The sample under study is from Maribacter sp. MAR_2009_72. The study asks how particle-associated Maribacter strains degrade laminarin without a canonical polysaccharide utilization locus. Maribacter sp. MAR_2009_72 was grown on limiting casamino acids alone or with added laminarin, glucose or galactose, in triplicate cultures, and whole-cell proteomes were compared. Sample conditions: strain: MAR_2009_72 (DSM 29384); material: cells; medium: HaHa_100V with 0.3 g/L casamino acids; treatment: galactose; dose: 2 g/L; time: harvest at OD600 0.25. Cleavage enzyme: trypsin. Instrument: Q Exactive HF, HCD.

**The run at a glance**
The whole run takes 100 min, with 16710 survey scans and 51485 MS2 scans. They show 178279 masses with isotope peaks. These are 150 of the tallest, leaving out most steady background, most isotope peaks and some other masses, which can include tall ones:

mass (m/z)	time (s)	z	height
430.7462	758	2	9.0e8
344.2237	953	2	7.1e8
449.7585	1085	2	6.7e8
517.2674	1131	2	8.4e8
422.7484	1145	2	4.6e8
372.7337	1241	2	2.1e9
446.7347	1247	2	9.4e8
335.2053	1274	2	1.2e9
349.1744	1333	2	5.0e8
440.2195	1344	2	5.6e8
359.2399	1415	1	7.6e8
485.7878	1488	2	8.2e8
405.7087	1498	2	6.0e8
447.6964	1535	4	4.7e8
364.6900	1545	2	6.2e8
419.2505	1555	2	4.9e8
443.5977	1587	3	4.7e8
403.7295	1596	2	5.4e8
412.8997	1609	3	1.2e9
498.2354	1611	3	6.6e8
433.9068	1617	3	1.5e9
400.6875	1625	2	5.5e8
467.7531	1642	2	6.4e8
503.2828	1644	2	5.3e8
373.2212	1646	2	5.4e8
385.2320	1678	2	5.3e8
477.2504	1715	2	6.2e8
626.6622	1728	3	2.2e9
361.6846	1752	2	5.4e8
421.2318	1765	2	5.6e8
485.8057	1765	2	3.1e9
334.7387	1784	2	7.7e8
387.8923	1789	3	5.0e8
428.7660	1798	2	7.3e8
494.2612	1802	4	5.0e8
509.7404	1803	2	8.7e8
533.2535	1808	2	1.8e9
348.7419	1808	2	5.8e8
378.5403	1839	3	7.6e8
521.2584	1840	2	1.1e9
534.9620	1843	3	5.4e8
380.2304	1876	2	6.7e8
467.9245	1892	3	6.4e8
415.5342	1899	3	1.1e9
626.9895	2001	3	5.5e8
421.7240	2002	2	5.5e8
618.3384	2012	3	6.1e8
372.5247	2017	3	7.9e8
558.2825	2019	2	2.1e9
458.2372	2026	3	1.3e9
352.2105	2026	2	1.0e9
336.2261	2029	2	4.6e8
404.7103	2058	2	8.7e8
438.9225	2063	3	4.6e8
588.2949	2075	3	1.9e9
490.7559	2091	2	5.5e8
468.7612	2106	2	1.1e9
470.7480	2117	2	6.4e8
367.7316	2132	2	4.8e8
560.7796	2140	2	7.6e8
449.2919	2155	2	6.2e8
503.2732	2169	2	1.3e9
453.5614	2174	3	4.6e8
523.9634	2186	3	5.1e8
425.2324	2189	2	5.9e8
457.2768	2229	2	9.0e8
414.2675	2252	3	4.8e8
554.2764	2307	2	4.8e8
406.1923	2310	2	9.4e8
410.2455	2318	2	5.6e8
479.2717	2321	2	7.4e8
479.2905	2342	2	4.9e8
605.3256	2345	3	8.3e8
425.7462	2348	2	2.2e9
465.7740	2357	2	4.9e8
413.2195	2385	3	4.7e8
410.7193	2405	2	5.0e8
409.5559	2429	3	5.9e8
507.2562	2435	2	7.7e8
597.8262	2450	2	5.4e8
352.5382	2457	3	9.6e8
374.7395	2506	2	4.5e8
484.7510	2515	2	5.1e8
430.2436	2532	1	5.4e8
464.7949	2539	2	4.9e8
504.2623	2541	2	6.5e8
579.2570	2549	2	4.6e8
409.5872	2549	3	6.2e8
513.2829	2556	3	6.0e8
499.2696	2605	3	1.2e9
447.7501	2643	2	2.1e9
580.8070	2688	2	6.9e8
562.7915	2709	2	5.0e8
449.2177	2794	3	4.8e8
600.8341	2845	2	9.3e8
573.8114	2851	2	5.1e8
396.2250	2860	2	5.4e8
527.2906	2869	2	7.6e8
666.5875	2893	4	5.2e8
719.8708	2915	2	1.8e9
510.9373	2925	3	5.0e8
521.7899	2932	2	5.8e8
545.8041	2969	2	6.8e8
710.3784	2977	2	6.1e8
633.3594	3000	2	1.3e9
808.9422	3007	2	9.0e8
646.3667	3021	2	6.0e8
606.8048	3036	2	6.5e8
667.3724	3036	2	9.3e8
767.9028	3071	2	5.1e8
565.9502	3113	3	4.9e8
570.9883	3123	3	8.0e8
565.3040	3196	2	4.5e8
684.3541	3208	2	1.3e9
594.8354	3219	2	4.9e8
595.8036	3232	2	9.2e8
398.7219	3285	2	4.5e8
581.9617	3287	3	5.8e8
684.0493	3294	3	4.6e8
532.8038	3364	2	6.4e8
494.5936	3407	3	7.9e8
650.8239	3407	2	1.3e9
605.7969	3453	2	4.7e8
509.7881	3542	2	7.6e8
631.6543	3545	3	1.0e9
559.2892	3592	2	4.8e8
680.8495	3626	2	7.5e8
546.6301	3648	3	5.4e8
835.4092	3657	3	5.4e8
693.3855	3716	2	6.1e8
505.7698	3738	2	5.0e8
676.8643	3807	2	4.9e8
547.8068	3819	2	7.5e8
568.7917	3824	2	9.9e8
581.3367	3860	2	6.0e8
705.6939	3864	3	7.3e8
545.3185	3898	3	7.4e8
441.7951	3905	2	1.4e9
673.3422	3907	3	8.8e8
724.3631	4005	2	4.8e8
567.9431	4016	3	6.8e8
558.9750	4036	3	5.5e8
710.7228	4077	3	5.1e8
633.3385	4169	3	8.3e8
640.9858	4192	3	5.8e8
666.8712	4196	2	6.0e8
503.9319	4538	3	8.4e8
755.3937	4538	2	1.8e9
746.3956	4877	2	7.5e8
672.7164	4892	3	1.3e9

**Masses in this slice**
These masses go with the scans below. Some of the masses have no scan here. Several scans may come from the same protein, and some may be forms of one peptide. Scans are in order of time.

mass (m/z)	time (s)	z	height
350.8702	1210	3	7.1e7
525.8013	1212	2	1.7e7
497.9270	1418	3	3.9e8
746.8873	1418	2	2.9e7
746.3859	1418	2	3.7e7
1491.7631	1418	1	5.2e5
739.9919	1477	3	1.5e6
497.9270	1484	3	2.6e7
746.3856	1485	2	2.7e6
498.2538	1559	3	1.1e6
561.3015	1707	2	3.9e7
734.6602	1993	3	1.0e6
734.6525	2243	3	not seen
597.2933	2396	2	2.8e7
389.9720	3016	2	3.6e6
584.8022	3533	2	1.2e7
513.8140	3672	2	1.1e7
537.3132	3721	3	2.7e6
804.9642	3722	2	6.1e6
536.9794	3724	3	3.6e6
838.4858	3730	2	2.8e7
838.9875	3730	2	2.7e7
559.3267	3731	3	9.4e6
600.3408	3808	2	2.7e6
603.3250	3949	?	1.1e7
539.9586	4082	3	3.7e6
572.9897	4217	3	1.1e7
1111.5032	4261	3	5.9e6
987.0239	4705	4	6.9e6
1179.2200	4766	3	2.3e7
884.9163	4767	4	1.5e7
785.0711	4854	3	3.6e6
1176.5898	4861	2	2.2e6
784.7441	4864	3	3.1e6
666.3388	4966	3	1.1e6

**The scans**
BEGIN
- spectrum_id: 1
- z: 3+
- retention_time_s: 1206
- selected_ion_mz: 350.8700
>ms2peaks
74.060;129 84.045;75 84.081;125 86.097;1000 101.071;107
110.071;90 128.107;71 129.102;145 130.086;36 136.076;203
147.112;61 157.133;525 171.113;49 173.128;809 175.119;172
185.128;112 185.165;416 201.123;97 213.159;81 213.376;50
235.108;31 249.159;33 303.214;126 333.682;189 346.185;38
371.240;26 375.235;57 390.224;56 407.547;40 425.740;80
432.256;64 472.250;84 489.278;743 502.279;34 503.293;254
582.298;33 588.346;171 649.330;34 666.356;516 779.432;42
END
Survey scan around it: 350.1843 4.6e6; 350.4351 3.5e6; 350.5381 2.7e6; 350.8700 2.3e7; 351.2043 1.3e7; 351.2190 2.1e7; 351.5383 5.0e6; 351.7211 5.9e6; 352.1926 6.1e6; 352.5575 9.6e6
Fragment annotation:
| m/z | ion |
|---|---|
| 175.119 | y1 +R |
| 303.214 | y2 +K |
| 432.256 | y3 +E |
| 503.293 | y4 +A |
| 666.356 | y5 +Y |
| 333.682 | y5^2 |
| 390.224 | y6^2 +I |
| 425.740 | y7^2 +A |
| 201.123 | b2 +TV |
| 649.330 | y5-NH3 |
| 74.060 | a1 |
| 173.128 | a2 |
| 157.133 | AI-CO internal |
| 171.113 | VA internal |
| 185.128 | AI internal |
| 235.108 | YA internal |
| 84.045 | E-H2O immonium |
| 84.081 | K-NH3 immonium |
| 86.097 | L/I immonium |
| 136.076 | Y immonium |
Putative peptide: TVAIYAEKR (0.99)

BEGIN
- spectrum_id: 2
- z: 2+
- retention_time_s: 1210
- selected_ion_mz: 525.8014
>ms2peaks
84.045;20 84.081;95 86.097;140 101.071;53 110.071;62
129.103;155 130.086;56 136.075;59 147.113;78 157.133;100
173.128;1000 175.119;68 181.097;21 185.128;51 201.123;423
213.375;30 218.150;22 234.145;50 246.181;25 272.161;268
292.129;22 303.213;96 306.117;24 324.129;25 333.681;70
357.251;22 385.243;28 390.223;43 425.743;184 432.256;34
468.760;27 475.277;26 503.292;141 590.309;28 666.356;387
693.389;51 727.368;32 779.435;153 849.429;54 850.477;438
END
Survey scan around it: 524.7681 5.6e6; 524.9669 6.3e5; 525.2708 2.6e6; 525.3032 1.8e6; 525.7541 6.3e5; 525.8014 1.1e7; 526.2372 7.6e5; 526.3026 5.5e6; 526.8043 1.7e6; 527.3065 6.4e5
The same neutral mass as scan 1, at another charge and at about the same time. Shared peaks include that scan's y1, y2, y3, y4, y5, y5^2, y6^2 and y7^2.
Fragment annotation:
| m/z | ion |
|---|---|
| 175.119 | y1 +R |
| 303.213 | y2 +K |
| 432.256 | y3 +E |
| 503.292 | y4 +A |
| 666.356 | y5 +Y |
| 333.681 | y5^2 |
| 779.435 | y6 +I |
| 390.223 | y6^2 |
| 850.477 | y7 +A |
| 425.743 | y7^2 |
| 475.277 | y8^2 +V |
| 201.123 | b2 +TV |
| 272.161 | b3 +A |
| 385.243 | b4 +I |
| 173.128 | a2 |
| 357.251 | a4 |
| 157.133 | AI-CO internal |
| 185.128 | AI internal |
| 84.045 | E-H2O immonium |
| 84.081 | K-NH3 immonium |
| 86.097 | L/I immonium |
| 136.075 | Y immonium |
Putative peptide: TVAIYAEKR (0.99)

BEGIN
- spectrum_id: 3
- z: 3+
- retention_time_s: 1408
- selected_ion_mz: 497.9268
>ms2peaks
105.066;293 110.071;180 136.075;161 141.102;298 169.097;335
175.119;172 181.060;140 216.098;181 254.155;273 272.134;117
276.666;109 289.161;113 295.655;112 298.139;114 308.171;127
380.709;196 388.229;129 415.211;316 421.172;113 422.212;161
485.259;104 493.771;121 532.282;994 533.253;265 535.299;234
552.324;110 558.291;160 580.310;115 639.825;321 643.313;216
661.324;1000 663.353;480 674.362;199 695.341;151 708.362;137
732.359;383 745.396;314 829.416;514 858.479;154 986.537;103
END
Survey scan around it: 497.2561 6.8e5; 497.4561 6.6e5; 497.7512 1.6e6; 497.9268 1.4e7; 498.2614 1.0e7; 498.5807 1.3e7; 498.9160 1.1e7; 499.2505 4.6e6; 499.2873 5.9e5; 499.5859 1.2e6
Fragment annotation:
| m/z | ion |
|---|---|
| 175.119 | y1 +R |
| 289.161 | y2 +N |
| 388.229 | y3 +V |
| 532.282 | y5 +GS |
| 661.324 | y6 +E |
| 732.359 | y7 +A |
| 829.416 | y8 +P |
| 415.211 | y8^2 |
| 308.171 | b3 +GLH |
| 422.212 | b4 +N |
| 535.299 | b5 +L |
| 663.353 | b6 +Q |
| 380.709 | b7^2 +P |
| 272.134 | y2-NH3 |
| 643.313 | y6-H2O |
| 141.102 | PA-CO internal |
| 169.097 | PA internal |
| 298.139 | PAE internal |
| 110.071 | H immonium |
Putative peptide: GLHNLQPAEGSVNR (0.99)

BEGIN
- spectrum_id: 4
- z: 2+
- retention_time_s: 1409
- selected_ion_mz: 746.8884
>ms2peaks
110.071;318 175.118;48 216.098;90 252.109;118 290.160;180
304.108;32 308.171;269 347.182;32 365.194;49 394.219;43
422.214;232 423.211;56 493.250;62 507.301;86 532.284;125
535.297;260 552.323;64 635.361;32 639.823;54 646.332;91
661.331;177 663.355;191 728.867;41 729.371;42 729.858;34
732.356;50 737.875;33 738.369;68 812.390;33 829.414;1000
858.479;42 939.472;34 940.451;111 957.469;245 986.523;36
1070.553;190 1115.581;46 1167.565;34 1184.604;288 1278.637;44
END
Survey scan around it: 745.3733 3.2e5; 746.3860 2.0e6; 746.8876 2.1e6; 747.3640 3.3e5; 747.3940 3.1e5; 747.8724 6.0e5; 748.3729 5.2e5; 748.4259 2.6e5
Fragment annotation:
| m/z | ion |
|---|---|
| 175.118 | y1 +R |
| 532.284 | y5 |
| 661.331 | y6 +E |
| 732.356 | y7 +A |
| 829.414 | y8 +P |
| 957.469 | y9 +Q |
| 1070.553 | y10 +L |
| 1184.604 | y11 +N |
| 308.171 | b3 +GLH |
| 422.214 | b4 +N |
| 535.297 | b5 +L |
| 663.355 | b6 +Q |
| 812.390 | y8-NH3 |
| 939.472 | y9-H2O |
| 940.451 | y9-NH3 |
| 1167.565 | y11-NH3 |
| 290.160 | b3-H2O |
| 646.332 | b6-NH3 |
| 394.219 | a4 |
| 507.301 | a5 |
| 635.361 | a6 |
| 737.875 | prec-NH3^2 |
| 252.109 | HN internal |
| 365.194 | LHN internal |
| 493.250 | HNLQ internal |
| 110.071 | H immonium |
Putative peptide: GLHNLQPAEGSVNR picked at isotope +1 (0.99)

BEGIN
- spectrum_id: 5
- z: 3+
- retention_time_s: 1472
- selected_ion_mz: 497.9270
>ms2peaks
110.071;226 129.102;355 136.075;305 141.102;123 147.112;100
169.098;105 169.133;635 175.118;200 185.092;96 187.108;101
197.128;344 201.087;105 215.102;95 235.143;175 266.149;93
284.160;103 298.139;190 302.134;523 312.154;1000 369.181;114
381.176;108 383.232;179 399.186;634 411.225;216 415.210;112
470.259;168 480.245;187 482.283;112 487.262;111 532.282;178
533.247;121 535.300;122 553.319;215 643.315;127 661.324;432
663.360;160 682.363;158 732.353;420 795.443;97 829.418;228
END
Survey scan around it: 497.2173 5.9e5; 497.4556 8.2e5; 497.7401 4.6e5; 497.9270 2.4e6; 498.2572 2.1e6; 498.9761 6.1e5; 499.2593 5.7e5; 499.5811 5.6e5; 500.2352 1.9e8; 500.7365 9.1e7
Same precursor as scan 3. The peaks in common include scan 3's b5, b6, y1, y5, y6, y7, y8 and y8^2.
Fragment annotation:
| m/z | ion |
|---|---|
| 175.118 | y1 +R |
| 532.282 | y5 |
| 661.324 | y6 +E |
| 732.353 | y7 +A |
| 829.418 | y8 +P |
| 415.210 | y8^2 |
| 535.300 | b5 |
| 663.360 | b6 +Q |
| 643.315 | y6-H2O |
| 298.139 | PAE internal |
| 110.071 | H immonium |
Putative peptide: GLHNLQPAEGSVNR (0.90)

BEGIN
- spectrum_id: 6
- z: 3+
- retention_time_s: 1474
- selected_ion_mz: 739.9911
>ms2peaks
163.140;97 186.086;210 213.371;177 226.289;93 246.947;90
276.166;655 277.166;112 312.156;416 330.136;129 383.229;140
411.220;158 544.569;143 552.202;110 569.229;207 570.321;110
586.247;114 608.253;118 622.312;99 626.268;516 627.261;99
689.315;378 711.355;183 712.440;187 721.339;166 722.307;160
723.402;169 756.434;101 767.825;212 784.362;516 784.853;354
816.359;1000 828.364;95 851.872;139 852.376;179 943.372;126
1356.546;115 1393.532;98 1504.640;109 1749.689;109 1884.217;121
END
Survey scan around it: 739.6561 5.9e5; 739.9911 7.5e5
Fragment annotation:
| m/z | ion |
|---|---|
| 276.166 | y2 +TR |
| 689.315 | y6 |
| 767.825 | y13^2 |
| 816.359 | y14^2 +P |
| 851.872 | y15^2 +A |
| 186.086 | b2 +AN |
| 330.136 | b4 +SG |
| 586.247 | b7 +GQA |
| 569.229 | b7-NH3 |
| 852.376 | y15^2 13C |
Putative peptide: ANSGGQAPPEFM(+15.99)STHPSNDTR picked at isotope +1 (0.75); alternatively ANSGGEAPPEFM(+15.99)STHPSNDTR (0.15)
More than one sequence is compatible with the scan.
Protein: M48 family metallopeptidase (V1I91_14890, A0ABU7IWW3, Maribacter cobaltidurans), if the peptide is right

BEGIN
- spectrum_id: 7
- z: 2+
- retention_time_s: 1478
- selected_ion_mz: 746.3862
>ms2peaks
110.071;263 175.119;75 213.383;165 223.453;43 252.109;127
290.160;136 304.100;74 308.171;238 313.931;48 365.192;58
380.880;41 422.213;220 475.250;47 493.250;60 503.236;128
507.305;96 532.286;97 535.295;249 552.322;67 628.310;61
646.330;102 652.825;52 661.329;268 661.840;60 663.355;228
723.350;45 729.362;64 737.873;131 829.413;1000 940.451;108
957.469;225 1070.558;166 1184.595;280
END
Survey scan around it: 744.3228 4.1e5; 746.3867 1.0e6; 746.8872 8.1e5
Same neutral mass as scan 3, in a different charge state. The peaks in common include scan 3's b3, b4, b5, b6, y1, y5, y6 and y8.
Fragment annotation:
| m/z | ion |
|---|---|
| 175.119 | y1 +R |
| 532.286 | y5 |
| 661.329 | y6 +E |
| 829.413 | y8 +PA |
| 957.469 | y9 +Q |
| 1070.558 | y10 +L |
| 1184.595 | y11 +N |
| 308.171 | b3 +GLH |
| 422.213 | b4 +N |
| 535.295 | b5 +L |
| 663.355 | b6 +Q |
| 940.451 | y9-NH3 |
| 652.825 | y12-NH3^2 |
| 290.160 | b3-H2O |
| 646.330 | b6-NH3 |
| 507.305 | a5 |
| 737.873 | prec-NH3^2 |
| 252.109 | HN internal |
| 365.192 | LHN internal |
| 493.250 | HNLQ internal |
| 110.071 | H immonium |
Putative peptide: GLHNLQPAEGSVNR (0.99)

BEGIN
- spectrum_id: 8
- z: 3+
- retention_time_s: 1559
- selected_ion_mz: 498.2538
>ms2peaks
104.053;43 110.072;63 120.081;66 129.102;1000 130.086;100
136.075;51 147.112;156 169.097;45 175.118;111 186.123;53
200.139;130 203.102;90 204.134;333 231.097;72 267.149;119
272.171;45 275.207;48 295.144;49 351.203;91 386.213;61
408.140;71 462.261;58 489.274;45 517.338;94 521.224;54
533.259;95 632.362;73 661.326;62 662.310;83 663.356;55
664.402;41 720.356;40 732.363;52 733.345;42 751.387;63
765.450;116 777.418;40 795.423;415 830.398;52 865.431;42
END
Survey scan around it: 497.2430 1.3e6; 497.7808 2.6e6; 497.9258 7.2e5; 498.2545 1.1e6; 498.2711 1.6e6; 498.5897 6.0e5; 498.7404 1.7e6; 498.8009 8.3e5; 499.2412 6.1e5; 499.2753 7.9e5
Against scan 5, this peptide measures about 0.98 Da heavier. Shared peaks include scan 5's b6 and y1. Shifted by that mass: scan 5's y6 to 662.310, y7 to 733.345, y8 to 830.398.
Fragment annotation:
| m/z | ion |
|---|---|
| 175.118 | y1 +R |
| 662.310 | y6 |
| 733.345 | y7 +A |
| 830.398 | y8 +P |
| 663.356 | b6 |
| 110.072 | H immonium |
Putative peptide: GLHNLQPAEGSVN(+0.98)R (0.80)

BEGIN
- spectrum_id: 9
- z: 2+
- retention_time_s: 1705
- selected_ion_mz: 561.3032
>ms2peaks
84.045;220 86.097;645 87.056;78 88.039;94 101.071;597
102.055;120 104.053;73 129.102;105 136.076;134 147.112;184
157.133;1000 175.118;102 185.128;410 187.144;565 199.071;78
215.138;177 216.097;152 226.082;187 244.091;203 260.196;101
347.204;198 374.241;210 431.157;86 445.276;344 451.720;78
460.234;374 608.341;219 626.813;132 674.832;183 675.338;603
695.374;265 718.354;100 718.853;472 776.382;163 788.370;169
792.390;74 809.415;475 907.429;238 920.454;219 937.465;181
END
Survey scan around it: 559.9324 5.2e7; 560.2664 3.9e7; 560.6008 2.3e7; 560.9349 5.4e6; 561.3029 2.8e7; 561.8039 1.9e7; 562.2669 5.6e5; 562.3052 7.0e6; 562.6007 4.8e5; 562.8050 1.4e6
Fragment annotation:
| m/z | ion |
|---|---|
| 147.112 | y1 +K |
| 260.196 | y2 +I |
| 374.241 | y3 +N |
| 445.276 | y4 +A |
| 608.341 | y5 +Y |
| 695.374 | y6 +S |
| 809.415 | y7 +N |
| 937.465 | y8 +Q |
| 185.128 | b2 +AL |
| 129.102 | y1-H2O |
| 792.390 | y7-NH3 |
| 920.454 | y8-NH3 |
| 460.234 | y8-H2O^2 |
| 157.133 | a2 |
| 84.045 | Q-NH3 immonium |
| 86.097 | L/I immonium |
| 87.056 | N immonium |
| 101.071 | Q immonium |
| 136.076 | Y immonium |
Putative peptide: ALQNSYANIK (0.99)

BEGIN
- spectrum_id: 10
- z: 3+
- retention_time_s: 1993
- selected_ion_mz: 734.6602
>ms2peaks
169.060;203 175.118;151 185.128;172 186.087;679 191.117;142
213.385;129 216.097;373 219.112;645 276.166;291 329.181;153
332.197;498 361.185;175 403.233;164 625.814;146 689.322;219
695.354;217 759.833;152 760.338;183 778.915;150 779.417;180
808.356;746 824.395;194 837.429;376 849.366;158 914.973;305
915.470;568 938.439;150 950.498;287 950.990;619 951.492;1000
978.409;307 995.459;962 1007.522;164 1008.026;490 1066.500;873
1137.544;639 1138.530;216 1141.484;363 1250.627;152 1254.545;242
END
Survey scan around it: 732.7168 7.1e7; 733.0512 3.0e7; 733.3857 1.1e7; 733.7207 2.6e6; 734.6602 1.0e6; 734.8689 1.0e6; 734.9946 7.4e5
Fragment annotation:
| m/z | ion |
|---|---|
| 175.118 | y1 +R |
| 276.166 | y2 +T |
| 689.322 | y6 |
| 759.833 | y13^2 |
| 808.356 | y14^2 +P |
| 186.087 | b2 +AN |
| 169.060 | b2-NH3 |
| 760.338 | y13^2 13C |
Putative peptide: ANSGGQAPPEFMSTHPSNDTR picked at isotope +1 (0.70); alternatively ANSGGEAPPEFMSTHPSNDTR (0.20)
More than one sequence is compatible with the scan.
Protein: M48 family metallopeptidase (V1I91_14890, A0ABU7IWW3, Maribacter cobaltidurans), if the peptide is right

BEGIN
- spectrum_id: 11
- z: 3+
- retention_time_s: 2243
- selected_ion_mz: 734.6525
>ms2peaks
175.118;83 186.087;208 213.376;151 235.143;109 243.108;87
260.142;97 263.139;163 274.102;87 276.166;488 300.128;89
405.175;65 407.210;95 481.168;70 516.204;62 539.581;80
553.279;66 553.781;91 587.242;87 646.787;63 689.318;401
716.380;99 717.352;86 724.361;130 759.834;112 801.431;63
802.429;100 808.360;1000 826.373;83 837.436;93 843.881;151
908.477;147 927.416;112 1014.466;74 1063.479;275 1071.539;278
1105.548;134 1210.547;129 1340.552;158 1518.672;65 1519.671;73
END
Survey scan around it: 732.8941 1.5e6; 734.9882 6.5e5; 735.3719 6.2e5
Fragment annotation:
| m/z | ion |
|---|---|
| 175.118 | y1 +R |
| 276.166 | y2 +T |
| 689.318 | y6 |
| 826.373 | y7 +H |
| 1014.466 | y9 +ST |
| 646.787 | y11^2 +FM |
| 1518.672 | y13 +PE |
| 759.834 | y13^2 |
| 808.360 | y14^2 +P |
| 843.881 | y15^2 +A |
| 186.087 | b2 +AN |
| 516.204 | b6 |
| 587.242 | b7 +A |
| 1519.671 | y13 13C |
Putative peptide: ANSGGEAPPEFMSTHPSNDTR (0.99)
Protein: Peptidase family M48 (SAMN05192540_0078, A0A1H4J2C7, Maribacter dokdonensis)

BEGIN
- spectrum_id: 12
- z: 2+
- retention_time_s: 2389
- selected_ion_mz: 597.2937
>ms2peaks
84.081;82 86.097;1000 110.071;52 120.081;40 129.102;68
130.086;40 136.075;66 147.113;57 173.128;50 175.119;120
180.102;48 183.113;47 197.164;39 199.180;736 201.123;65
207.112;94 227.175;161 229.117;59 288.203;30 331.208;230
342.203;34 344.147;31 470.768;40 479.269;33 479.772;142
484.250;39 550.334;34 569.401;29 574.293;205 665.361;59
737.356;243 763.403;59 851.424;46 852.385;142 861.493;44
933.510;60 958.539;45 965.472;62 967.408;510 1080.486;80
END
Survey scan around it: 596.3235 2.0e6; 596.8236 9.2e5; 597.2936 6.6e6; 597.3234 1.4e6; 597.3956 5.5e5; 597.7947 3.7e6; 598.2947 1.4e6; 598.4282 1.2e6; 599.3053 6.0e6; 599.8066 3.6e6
Fragment annotation:
| m/z | ion |
|---|---|
| 175.119 | y1 +R |
| 331.208 | y3 +GV |
| 574.293 | y6 +GAD |
| 737.356 | y7 +Y |
| 852.385 | y8 +D |
| 967.408 | y9 +D |
| 1080.486 | y10 +I |
| 227.175 | b2 +LI |
| 342.203 | b3 +D |
| 199.180 | a2 |
| 201.123 | ID-CO internal |
| 229.117 | ID internal |
| 344.147 | IDD internal |
| 86.097 | L/I immonium |
| 136.075 | Y immonium |
Putative peptide: LIDDYGADGVR (0.99)

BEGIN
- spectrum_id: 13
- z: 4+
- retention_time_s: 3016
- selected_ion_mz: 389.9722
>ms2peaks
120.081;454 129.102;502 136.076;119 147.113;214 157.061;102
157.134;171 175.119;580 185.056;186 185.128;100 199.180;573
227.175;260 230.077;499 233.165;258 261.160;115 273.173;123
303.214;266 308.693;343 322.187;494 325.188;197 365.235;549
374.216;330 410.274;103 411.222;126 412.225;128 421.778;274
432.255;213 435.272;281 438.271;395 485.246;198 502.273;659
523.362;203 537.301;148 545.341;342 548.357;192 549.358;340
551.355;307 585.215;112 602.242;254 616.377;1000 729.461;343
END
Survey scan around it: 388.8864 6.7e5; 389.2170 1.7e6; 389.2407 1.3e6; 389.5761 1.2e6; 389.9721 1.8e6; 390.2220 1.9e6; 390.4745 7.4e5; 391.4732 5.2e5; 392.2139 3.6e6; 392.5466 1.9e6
Fragment annotation:
| m/z | ion |
|---|---|
| 175.119 | y1 +R |
| 303.214 | y2 +K |
| 432.255 | y3 +E |
| 545.341 | y4 +L |
| 273.173 | y4^2 |
| 616.377 | y5 +A |
| 308.693 | y5^2 |
| 729.461 | y6 +L |
| 365.235 | y6^2 |
| 421.778 | y7^2 +I |
| 230.077 | b2 +DN |
| 602.242 | b5 +KDE |
| 585.215 | b5-NH3 |
| 157.134 | LA-CO internal |
| 185.128 | LA internal |
| 199.180 | II-CO internal |
| 227.175 | II internal |
Putative peptide: DNKDEIILALEKR (0.98)
Probably mixed in: LPLNLIQAQR [z=3] - y3 374.216, b4 438.271, y4 502.273, b5 551.355

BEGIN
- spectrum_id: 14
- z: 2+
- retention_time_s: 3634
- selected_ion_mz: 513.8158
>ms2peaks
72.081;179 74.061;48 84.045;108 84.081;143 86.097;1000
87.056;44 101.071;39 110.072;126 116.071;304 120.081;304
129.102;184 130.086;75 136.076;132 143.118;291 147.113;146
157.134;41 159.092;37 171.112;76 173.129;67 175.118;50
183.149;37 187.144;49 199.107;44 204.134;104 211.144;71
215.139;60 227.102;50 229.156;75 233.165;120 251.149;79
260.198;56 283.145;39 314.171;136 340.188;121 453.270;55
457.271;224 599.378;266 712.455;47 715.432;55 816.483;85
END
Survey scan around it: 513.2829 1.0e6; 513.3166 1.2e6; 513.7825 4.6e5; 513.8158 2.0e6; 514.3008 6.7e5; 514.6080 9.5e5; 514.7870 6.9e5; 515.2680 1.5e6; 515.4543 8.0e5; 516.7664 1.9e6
Fragment annotation:
| m/z | ion |
|---|---|
| 147.113 | y1 +K |
| 260.198 | y2 +L |
| 715.432 | y6 |
| 816.483 | y7 +T |
| 457.271 | y8^2 +P |
| 211.144 | b2 +IP |
| 129.102 | y1-H2O |
| 130.086 | y1-NH3 |
| 183.149 | a2 |
| 72.081 | V immonium |
| 74.061 | T immonium |
| 84.045 | Q-NH3 immonium |
| 84.081 | K-NH3 immonium |
| 86.097 | L/I immonium |
| 101.071 | Q immonium |
Putative peptide: IPTLQDVLK (0.99)

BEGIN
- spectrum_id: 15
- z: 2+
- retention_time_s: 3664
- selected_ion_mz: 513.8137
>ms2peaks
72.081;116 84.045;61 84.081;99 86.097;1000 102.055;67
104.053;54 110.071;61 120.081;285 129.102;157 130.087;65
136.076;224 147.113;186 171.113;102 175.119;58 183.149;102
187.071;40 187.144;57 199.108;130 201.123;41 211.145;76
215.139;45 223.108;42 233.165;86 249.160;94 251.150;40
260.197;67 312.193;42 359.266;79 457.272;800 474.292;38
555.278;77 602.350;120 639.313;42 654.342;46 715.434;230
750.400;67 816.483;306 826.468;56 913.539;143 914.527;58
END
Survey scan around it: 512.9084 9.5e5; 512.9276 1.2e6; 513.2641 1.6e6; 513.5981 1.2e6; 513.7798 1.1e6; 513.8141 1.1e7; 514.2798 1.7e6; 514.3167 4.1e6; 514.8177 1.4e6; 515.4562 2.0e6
The same precursor as scan 14. The peaks in common include that scan's b2, y1, y2, y6, y7 and y8^2.
Fragment annotation:
| m/z | ion |
|---|---|
| 147.113 | y1 +K |
| 260.197 | y2 +L |
| 359.266 | y3 +V |
| 474.292 | y4 +D |
| 602.350 | y5 +Q |
| 715.434 | y6 +L |
| 816.483 | y7 +T |
| 913.539 | y8 +P |
| 457.272 | y8^2 |
| 211.145 | b2 +IP |
| 312.193 | b3 +T |
| 129.102 | y1-H2O |
| 130.087 | y1-NH3 |
| 750.400 | b7-NH3 |
| 183.149 | a2 |
| 171.113 | PT-CO internal |
| 187.144 | TL-CO internal |
| 199.108 | PT internal |
| 215.139 | TL internal |
| 555.278 | PTLQD internal |
| 654.342 | PTLQDV internal |
| 72.081 | V immonium |
| 84.045 | Q-NH3 immonium |
| 84.081 | K-NH3 immonium |
| 86.097 | L/I immonium |
Putative peptide: IPTLQDVLK (0.99)

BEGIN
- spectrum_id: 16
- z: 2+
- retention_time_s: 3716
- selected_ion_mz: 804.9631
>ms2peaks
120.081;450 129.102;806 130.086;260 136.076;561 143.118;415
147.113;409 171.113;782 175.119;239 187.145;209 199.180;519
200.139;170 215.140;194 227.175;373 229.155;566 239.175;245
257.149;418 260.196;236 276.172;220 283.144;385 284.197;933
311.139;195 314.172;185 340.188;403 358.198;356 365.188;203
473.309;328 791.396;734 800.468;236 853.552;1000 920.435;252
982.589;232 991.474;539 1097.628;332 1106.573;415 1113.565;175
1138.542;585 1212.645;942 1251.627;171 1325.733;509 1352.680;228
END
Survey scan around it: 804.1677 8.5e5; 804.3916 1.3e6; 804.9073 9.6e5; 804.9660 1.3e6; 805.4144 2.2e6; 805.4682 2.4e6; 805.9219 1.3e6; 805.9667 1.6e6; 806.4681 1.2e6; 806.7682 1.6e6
Fragment annotation:
| m/z | ion |
|---|---|
| 147.113 | y1 +K |
| 260.196 | y2 +I |
| 473.309 | y4 +NV |
| 853.552 | y8 |
| 982.589 | y9 +E |
| 1097.628 | y10 +D |
| 1212.645 | y11 +D |
| 1325.733 | y12 +I |
| 171.113 | b2 +AV |
| 284.197 | b3 +I |
| 129.102 | y1-H2O |
| 130.086 | y1-NH3 |
| 143.118 | a2 |
| 340.188 | EPL internal |
Putative peptide: AVIIDDEPLAVNVIK (0.99)

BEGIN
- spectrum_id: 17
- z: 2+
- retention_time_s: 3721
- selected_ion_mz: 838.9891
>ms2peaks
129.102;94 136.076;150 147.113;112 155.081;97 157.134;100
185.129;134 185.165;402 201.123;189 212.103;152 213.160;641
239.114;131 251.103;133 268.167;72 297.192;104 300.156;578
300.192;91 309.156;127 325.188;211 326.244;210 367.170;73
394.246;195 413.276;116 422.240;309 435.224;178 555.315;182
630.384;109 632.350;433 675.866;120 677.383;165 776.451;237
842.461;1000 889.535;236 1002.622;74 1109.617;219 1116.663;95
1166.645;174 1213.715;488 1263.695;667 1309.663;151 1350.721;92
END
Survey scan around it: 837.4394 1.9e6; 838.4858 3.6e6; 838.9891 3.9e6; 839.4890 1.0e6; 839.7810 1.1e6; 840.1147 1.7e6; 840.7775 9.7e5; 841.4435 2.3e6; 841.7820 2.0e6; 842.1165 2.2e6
Fragment annotation:
| m/z | ion |
|---|---|
| 147.113 | y1 +K |
| 630.384 | y6 |
| 842.461 | y8 +PD |
| 1109.617 | y11 +PGI |
| 555.315 | y11^2 |
| 1166.645 | y12 +G |
| 1263.695 | y13 +P |
| 632.350 | y13^2 |
| 1350.721 | y14 +S |
| 675.866 | y14^2 |
| 213.160 | b2 +IV |
| 326.244 | b3 +L |
| 413.276 | b4 +S |
| 129.102 | y1-H2O |
| 185.165 | a2 |
| 155.081 | PG internal |
| 201.123 | LS internal |
| 212.103 | GPG internal |
| 268.167 | PGI internal |
| 300.192 | VLS internal |
| 309.156 | PGPG internal |
| 325.188 | GPGI internal |
| 422.240 | PGPGI internal |
Putative peptide: IVLSPGPGIPDEAGLLK picked at isotope +1 (0.90); alternatively LVLSPGPGIPDEAGLLK picked at isotope +1 (0.10)
Mass alone cannot separate the I and L versions.
Protein: Anthranilate synthase component 2 (SAMN05192545_0488, A0ABY0U2C9, Maribacter dokdonensis)

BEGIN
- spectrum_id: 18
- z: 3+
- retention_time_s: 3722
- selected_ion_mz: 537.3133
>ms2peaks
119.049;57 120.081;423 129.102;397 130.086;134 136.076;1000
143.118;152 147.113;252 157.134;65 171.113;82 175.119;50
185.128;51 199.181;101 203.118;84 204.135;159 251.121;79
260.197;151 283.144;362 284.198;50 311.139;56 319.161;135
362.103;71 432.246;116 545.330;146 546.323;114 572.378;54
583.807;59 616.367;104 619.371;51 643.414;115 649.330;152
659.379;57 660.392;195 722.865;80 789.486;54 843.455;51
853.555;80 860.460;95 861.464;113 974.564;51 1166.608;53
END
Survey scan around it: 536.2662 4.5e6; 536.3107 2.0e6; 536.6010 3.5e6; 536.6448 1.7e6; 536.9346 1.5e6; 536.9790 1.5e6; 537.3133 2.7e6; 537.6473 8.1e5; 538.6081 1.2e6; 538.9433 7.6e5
Fragment annotation:
| m/z | ion |
|---|---|
| 147.113 | y1 +K |
| 260.197 | y2 +I |
| 572.378 | y5 +VNV |
| 643.414 | y6 +A |
| 853.555 | y8 +PL |
| 171.113 | b2 +AV |
| 284.198 | b3 +I |
| 129.102 | y1-H2O |
| 130.086 | y1-NH3 |
| 143.118 | a2 |
Putative peptide: AVIIDDEPLAVNVIK picked at isotope +1 (0.99)

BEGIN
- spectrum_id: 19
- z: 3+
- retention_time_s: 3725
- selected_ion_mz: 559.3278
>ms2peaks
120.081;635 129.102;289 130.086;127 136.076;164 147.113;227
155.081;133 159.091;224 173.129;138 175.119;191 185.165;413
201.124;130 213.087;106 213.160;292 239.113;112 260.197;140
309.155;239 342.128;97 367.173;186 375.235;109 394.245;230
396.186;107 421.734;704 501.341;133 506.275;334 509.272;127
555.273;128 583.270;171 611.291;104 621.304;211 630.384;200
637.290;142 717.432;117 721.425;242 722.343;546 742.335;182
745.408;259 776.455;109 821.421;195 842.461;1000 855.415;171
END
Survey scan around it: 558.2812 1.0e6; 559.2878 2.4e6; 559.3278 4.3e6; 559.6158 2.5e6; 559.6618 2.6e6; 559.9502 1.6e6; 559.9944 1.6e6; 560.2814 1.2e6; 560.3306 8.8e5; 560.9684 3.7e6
Fragment annotation:
| m/z | ion |
|---|---|
| 147.113 | y1 +K |
| 260.197 | y2 +L |
| 501.341 | y5 +AGL |
| 630.384 | y6 +E |
| 745.408 | y7 +D |
| 842.461 | y8 +P |
| 421.734 | y8^2 |
| 213.160 | b2 +IV |
| 721.425 | b8 |
| 129.102 | y1-H2O |
| 130.086 | y1-NH3 |
| 185.165 | a2 |
| 309.155 | PGPG internal |
| 342.128 | PDE internal |
| 583.270 | PDEAGL internal |
Putative peptide: IVLSPGPGIPDEAGLLK (0.95)
Protein: Anthranilate synthase component 2 (SAMN05192545_0488, A0ABY0U2C9, Maribacter dokdonensis)
Probably mixed in: THQPFMLVTDMSLR [z=3] - y1 175.119, b2 239.113, b3 367.173, y3 375.235, y4 506.275, b5 611.291, y5 621.304, b6 742.335, y7 821.421, b7 855.415

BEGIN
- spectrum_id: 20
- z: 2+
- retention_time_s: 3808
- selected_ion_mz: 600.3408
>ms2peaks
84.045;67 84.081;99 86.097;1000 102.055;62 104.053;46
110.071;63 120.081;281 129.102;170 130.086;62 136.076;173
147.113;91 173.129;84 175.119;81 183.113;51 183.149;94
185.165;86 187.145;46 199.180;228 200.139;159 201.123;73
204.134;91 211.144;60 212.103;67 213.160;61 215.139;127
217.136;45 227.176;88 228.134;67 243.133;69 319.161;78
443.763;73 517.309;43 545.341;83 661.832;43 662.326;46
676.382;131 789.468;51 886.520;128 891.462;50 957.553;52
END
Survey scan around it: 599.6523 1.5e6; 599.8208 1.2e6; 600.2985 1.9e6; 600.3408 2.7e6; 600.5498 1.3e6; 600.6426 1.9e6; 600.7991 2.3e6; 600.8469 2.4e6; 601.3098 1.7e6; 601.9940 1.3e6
Fragment annotation:
| m/z | ion |
|---|---|
| 175.119 | y1 +R |
| 545.341 | y5 |
| 676.382 | y6 +M |
| 789.468 | y7 +L |
| 886.520 | y8 +P |
| 443.763 | y8^2 |
| 957.553 | y9 +A |
| 243.133 | b2 +EI |
| 102.055 | a1 |
| 215.139 | a2 |
| 173.129 | IS-CO internal |
| 183.113 | IS-H2O internal |
| 183.149 | PL-CO internal |
| 201.123 | IS internal |
| 211.144 | PL internal |
| 84.045 | E-H2O immonium |
| 86.097 | L/I immonium |
| 104.053 | M immonium |
Putative peptide: EIAPLMGISIR (0.90)

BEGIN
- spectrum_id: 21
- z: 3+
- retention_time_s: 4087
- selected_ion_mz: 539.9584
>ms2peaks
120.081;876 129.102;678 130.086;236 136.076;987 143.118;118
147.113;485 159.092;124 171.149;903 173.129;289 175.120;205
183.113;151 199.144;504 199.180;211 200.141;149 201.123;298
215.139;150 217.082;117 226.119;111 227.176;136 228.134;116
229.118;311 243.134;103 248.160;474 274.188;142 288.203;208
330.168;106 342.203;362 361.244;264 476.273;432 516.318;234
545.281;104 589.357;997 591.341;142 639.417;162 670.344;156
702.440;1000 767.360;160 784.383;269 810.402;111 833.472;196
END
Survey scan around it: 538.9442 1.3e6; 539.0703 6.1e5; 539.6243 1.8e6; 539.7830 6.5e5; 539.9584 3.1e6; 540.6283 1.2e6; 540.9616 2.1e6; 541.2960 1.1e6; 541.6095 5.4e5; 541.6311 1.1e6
Fragment annotation:
| m/z | ion |
|---|---|
| 147.113 | y1 +K |
| 248.160 | y2 +T |
| 361.244 | y3 +I |
| 476.273 | y4 +D |
| 589.357 | y5 +L |
| 702.440 | y6 +L |
| 833.472 | y7 +M |
| 199.144 | b2 +VV |
| 670.344 | b6 |
| 784.383 | b7 +N |
| 129.102 | y1-H2O |
| 130.086 | y1-NH3 |
| 767.360 | b7-NH3 |
| 171.149 | a2 |
| 199.180 | LL-CO internal |
| 201.123 | LD-CO internal |
| 215.139 | IT internal |
| 227.176 | LL internal |
| 229.118 | LD internal |
| 330.168 | DIT internal |
| 342.203 | LLD internal |
Putative peptide: VVLDENNMLLDITK picked at isotope +1 (0.99)

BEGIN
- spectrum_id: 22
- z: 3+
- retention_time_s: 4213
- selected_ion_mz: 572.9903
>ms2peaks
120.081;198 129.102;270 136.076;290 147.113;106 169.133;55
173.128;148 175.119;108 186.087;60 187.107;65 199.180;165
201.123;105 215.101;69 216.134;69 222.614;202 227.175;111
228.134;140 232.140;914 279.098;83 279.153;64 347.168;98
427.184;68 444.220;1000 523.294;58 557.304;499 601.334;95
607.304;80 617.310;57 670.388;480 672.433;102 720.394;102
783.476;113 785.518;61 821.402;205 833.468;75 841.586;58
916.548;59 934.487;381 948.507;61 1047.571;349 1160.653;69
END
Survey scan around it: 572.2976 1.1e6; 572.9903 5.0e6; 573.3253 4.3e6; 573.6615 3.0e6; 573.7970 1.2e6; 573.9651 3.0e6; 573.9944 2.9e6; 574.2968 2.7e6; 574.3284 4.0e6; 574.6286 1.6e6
Fragment annotation:
| m/z | ion |
|---|---|
| 175.119 | y1 +R |
| 232.140 | y2 +G |
| 347.168 | y3 +D |
| 444.220 | y4 +P |
| 222.614 | y4^2 |
| 557.304 | y5 +L |
| 279.153 | y5^2 |
| 670.388 | y6 +I |
| 783.476 | y7 +L |
| 215.101 | b2 +VD |
| 821.402 | b7 |
| 934.487 | b8 +I |
| 1047.571 | b9 +L |
| 1160.653 | b10 +I |
| 187.107 | a2 |
| 173.128 | LS-CO internal |
| 199.180 | IL-CO internal |
| 201.123 | LS internal |
| 216.134 | SK internal |
| 227.175 | IL internal |
| 279.098 | YD internal |
| 136.076 | Y immonium |
Putative peptide: VDLSKYDILILPDGR (0.99)

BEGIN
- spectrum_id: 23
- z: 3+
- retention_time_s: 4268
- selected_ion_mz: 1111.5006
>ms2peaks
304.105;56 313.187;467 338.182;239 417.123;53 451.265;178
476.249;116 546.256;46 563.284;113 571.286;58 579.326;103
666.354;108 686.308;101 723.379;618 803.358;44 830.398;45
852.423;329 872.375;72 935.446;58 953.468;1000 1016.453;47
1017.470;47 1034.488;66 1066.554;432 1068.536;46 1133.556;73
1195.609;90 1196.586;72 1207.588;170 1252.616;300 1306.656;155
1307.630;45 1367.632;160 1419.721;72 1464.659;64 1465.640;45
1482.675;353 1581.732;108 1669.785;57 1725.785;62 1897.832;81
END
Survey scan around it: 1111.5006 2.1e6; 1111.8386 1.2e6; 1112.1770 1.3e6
Fragment annotation: -
Putative peptide: not identified

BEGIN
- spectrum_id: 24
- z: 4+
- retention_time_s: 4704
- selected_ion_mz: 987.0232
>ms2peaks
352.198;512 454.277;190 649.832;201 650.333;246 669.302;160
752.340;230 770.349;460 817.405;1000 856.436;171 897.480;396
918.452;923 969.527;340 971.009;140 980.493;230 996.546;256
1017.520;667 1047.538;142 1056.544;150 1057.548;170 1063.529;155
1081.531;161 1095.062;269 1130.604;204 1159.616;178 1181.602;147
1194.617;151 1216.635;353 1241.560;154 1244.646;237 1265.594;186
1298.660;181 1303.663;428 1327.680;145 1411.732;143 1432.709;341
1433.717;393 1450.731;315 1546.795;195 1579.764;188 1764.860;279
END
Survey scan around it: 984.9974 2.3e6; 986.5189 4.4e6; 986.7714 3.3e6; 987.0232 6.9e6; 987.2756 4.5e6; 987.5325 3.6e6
Fragment annotation: -
Putative peptide: no reliable match

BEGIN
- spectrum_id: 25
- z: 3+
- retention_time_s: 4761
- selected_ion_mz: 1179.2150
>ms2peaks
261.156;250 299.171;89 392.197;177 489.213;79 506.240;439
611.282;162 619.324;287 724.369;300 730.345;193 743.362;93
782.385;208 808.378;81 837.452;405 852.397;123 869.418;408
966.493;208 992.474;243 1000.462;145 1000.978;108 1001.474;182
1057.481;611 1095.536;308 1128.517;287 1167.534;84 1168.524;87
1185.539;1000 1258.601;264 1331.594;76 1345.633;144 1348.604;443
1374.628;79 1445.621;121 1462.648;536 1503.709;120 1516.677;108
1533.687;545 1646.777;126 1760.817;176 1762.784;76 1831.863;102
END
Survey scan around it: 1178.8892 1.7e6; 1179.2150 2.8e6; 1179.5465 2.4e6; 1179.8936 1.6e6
Fragment annotation:
| m/z | ion |
|---|---|
| 261.156 | y2 +NK |
| 392.197 | y3 +M |
| 506.240 | y4 +N |
| 619.324 | y5 +L |
| 782.385 | y6 +Y |
| 869.418 | y7 +S |
| 1000.462 | y8 +M |
| 1057.481 | y9 +G |
| 1128.517 | y10 +A |
| 1185.539 | y11 +G |
| 1348.604 | y12 +Y |
| 1462.648 | y13 +N |
| 1533.687 | y14 +A |
| 1646.777 | y15 +L |
| 1760.817 | y16 +N |
| 1831.863 | y17 +A |
| 611.282 | b5 |
| 724.369 | b6 +I |
| 837.452 | b7 +I |
| 966.493 | b8 +E |
| 1095.536 | b9 +E |
| 1258.601 | b10 +Y |
| 1345.633 | b11 +S |
| 1503.709 | b13 +GT |
| 852.397 | b15^2 +Q(+0.98)A |
| 1001.474 | b18^2 +ANL |
| 489.213 | y4-NH3 |
| 1167.534 | y11-H2O |
| 1168.524 | y11-NH3 |
| 1445.621 | y13-NH3 |
| 992.474 | b18-H2O^2 |
| 299.171 | ANL internal |
Putative peptide: YGFKDIIEEYSGTQ(+0.98)AANLANYGAGMSYLNMNK picked at isotope +1 (0.70); alternatively YGFKDIIEEYSGTQAANLANYGAGMSYLNMNK picked at isotope +2 (0.20)
Deamidation and a 13C precursor both add about 1 Da.

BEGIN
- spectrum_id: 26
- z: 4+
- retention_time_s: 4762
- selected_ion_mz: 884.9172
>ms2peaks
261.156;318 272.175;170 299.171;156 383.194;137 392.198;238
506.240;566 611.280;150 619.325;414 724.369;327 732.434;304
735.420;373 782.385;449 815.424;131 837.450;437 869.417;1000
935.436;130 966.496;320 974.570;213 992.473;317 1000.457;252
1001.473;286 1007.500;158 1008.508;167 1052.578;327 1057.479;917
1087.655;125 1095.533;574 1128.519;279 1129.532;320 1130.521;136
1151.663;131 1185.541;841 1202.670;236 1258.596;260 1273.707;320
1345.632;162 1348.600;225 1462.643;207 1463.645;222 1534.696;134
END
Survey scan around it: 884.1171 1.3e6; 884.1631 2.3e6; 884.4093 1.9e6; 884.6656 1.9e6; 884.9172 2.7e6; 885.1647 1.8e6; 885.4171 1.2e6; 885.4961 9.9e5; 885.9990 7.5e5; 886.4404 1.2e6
Fragment annotation:
| m/z | ion |
|---|---|
| 261.156 | y2 +NK |
| 392.198 | y3 +M |
| 506.240 | y4 +N |
| 619.325 | y5 +L |
| 782.385 | y6 +Y |
| 869.417 | y7 +S |
| 1000.457 | y8 +M |
| 1057.479 | y9 +G |
| 1128.519 | y10 +A |
| 1185.541 | y11 +G |
| 1348.600 | y12 +Y |
| 1462.643 | y13 +N |
| 611.280 | b5 |
| 724.369 | b6 +I |
| 837.450 | b7 +I |
| 966.496 | b8 +E |
| 1095.533 | b9 +E |
| 1258.596 | b10 +Y |
| 1345.632 | b11 +S |
| 1129.532 | y22-H2O^2 |
| 935.436 | b17-H2O^2 |
| 992.473 | b18-NH3^2 |
| 299.171 | ANL internal |
| 1463.645 | y13 13C |
Putative peptide: YGFKDIIEEYSGTQAANLANYGAGMSYLNMNK picked at isotope +3 (0.75); alternatively YGFKDIIEEYSGTQAAN(+0.98)LANYGAGMSYLNMNK picked at isotope +2 (0.15); alternatively YGFKDIIEEYSGTQ(+0.98)AANLANYGAGMSYLNMNK picked at isotope +2 (0.05)
Deamidation and a 13C precursor both add about 1 Da.

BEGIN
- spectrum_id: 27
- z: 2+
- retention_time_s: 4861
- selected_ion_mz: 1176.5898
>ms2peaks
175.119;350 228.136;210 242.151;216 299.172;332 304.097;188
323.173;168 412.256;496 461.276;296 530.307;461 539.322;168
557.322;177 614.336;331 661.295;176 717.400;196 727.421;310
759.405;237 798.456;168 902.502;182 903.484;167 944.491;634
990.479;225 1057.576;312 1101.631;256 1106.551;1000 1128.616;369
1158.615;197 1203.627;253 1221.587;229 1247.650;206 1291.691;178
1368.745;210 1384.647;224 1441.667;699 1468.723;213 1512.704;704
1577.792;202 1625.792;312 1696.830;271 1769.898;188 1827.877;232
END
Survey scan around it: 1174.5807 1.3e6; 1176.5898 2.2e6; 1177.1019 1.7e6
Fragment annotation:
| m/z | ion |
|---|---|
| 717.400 | y6 |
| 1106.551 | y9 +PYE |
| 1221.587 | y10 +D |
| 1384.647 | y11 +Y |
| 1441.667 | y12 +G |
| 1512.704 | y13 +A |
| 1625.792 | y14 +I |
| 1696.830 | y15 +A |
| 1827.877 | y16 +M |
| 412.256 | b4 |
| 727.421 | b7 +IMA |
| 242.151 | IAG internal |
| 299.172 | GLQ internal |
Putative peptide: IGLQIMAIAGYDPYEAAELWK (0.90)
Protein: Peptidase family M48 (SAMN05192540_0078, A0A1H4J2C7, Maribacter dokdonensis)

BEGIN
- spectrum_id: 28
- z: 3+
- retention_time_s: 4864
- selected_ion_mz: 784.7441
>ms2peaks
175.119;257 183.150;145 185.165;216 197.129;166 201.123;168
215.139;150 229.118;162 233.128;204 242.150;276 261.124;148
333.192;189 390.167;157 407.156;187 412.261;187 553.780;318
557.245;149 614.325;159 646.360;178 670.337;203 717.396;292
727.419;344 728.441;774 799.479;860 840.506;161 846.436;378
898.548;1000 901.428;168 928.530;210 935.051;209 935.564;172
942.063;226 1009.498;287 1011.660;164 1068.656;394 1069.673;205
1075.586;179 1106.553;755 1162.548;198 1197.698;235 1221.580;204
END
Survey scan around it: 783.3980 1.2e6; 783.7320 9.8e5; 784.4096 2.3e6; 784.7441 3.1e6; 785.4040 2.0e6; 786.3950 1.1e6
Same neutral mass as scan 27, at another charge and at about the same time. The peaks in common include scan 27's b4, b7, y6, y9 and y10.
Fragment annotation:
| m/z | ion |
|---|---|
| 333.192 | y2 +WK |
| 646.360 | y5 +AEL |
| 717.396 | y6 +A |
| 846.436 | y7 +E |
| 1009.498 | y8 +Y |
| 1106.553 | y9 +P |
| 553.780 | y9^2 |
| 1221.580 | y10 +D |
| 412.261 | b4 |
| 727.419 | b7 +IMA |
| 840.506 | b8 +I |
| 242.150 | IAG internal |
| 390.167 | PYE internal |
| 407.156 | AGYD internal |
Putative peptide: IGLQIMAIAGYDPYEAAELWK (0.90)
Protein: Peptidase family M48 (SAMN05192540_0078, A0A1H4J2C7, Maribacter dokdonensis)

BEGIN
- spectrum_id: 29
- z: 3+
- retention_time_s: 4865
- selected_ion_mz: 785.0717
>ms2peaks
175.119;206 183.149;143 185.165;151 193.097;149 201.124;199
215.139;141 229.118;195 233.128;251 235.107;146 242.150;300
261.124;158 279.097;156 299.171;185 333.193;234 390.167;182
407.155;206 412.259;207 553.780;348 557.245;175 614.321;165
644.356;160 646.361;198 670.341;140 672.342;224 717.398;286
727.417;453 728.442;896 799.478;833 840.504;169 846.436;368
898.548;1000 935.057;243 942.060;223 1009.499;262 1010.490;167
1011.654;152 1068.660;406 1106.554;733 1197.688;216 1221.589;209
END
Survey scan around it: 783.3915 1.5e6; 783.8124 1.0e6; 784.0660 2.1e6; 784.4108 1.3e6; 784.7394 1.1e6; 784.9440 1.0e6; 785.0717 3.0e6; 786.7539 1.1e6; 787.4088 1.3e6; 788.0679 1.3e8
Fragment annotation:
| m/z | ion |
|---|---|
| 333.193 | y2 +WK |
| 646.361 | y5 +AEL |
| 717.398 | y6 +A |
| 846.436 | y7 +E |
| 1009.499 | y8 +Y |
| 1106.554 | y9 +P |
| 553.780 | y9^2 |
| 1221.589 | y10 +D |
| 412.259 | b4 |
| 727.417 | b7 +IMA |
| 840.504 | b8 +I |
| 242.150 | IAG internal |
| 299.171 | GLQ internal |
| 390.167 | PYE internal |
| 407.155 | AGYD internal |
Putative peptide: IGLQIMAIAGYDPYEAAELWK picked at isotope +1 (0.99)
Protein: Peptidase family M48 (SAMN05192540_0078, A0A1H4J2C7, Maribacter dokdonensis)

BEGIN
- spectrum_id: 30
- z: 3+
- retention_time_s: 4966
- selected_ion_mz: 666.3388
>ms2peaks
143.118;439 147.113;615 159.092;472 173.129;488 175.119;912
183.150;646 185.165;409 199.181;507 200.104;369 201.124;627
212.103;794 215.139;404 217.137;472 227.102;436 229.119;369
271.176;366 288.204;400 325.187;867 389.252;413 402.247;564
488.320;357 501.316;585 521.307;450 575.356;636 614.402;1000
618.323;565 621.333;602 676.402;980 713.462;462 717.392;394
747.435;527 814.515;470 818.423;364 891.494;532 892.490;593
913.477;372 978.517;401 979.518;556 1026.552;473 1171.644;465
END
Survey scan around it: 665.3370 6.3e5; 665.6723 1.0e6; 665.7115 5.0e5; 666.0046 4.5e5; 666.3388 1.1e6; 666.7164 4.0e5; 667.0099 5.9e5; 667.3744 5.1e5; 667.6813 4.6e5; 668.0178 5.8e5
Fragment annotation: -
Putative peptide: not identified
Several fragments fit a peptide of similar m/z: AAGVNITSGGGMSGSATSVTIR [z=3] - y1 175.119, b3 200.104, y2 288.204, y3 389.252, y4 488.320, y6 676.402, y7 747.435, y9 891.494, y10 978.517

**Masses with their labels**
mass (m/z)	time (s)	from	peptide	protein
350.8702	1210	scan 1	TVAIYAEKR	-
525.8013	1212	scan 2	TVAIYAEKR	-
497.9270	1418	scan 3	GLHNLQPAEGSVNR	-
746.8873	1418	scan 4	GLHNLQPAEGSVNR picked at isotope +1	-
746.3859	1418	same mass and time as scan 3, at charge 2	GLHNLQPAEGSVNR	-
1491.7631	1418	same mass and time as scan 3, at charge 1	GLHNLQPAEGSVNR	-
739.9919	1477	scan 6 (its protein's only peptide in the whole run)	ANSGGQAPPEFM(+15.99)STHPSNDTR picked at isotope +1 (uncertain)	M48 family metallopeptidase (A0ABU7IWW3), if the peptide is right (rests on one peptide)
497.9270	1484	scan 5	GLHNLQPAEGSVNR	-
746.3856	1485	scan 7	GLHNLQPAEGSVNR	-
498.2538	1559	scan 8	GLHNLQPAEGSVN(+0.98)R (uncertain)	-
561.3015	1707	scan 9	ALQNSYANIK	-
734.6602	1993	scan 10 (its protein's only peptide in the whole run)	ANSGGQAPPEFMSTHPSNDTR picked at isotope +1 (uncertain)	M48 family metallopeptidase (A0ABU7IWW3), if the peptide is right (rests on one peptide)
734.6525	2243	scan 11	ANSGGEAPPEFMSTHPSNDTR	Peptidase family M48 (A0A1H4J2C7)
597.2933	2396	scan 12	LIDDYGADGVR	-
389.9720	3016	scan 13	DNKDEIILALEKR	-
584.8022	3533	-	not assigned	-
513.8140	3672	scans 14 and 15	IPTLQDVLK	-
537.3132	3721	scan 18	AVIIDDEPLAVNVIK picked at isotope +1	-
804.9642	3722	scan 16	AVIIDDEPLAVNVIK	-
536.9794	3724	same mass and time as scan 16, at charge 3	AVIIDDEPLAVNVIK	-
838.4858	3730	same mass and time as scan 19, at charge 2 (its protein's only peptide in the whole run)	IVLSPGPGIPDEAGLLK	Anthranilate synthase component 2 (A0ABY0U2C9) (rests on one peptide)
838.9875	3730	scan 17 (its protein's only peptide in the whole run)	IVLSPGPGIPDEAGLLK picked at isotope +1	Anthranilate synthase component 2 (A0ABY0U2C9) (rests on one peptide)
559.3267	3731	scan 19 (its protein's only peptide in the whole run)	IVLSPGPGIPDEAGLLK	Anthranilate synthase component 2 (A0ABY0U2C9) (rests on one peptide)
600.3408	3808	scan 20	EIAPLMGISIR	-
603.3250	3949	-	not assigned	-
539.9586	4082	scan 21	VVLDENNMLLDITK picked at isotope +1	-
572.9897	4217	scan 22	VDLSKYDILILPDGR	-
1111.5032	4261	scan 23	not assigned	-
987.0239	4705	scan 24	not assigned	-
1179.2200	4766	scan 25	YGFKDIIEEYSGTQ(+0.98)AANLANYGAGMSYLNMNK picked at isotope +1 (uncertain)	-
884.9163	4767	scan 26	YGFKDIIEEYSGTQAANLANYGAGMSYLNMNK picked at isotope +3 (uncertain)	-
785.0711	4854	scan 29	IGLQIMAIAGYDPYEAAELWK picked at isotope +1	Peptidase family M48 (A0A1H4J2C7)
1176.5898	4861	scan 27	IGLQIMAIAGYDPYEAAELWK	Peptidase family M48 (A0A1H4J2C7)
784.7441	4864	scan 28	IGLQIMAIAGYDPYEAAELWK	Peptidase family M48 (A0A1H4J2C7)
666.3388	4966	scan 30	not assigned	-

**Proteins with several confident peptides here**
- Scans 11, 27, 28 and 29: 2 peptides of Peptidase family M48 (SAMN05192540_0078, A0A1H4J2C7, Maribacter dokdonensis). These scans cover residues 201-221 and 225-245 of its 269 residues.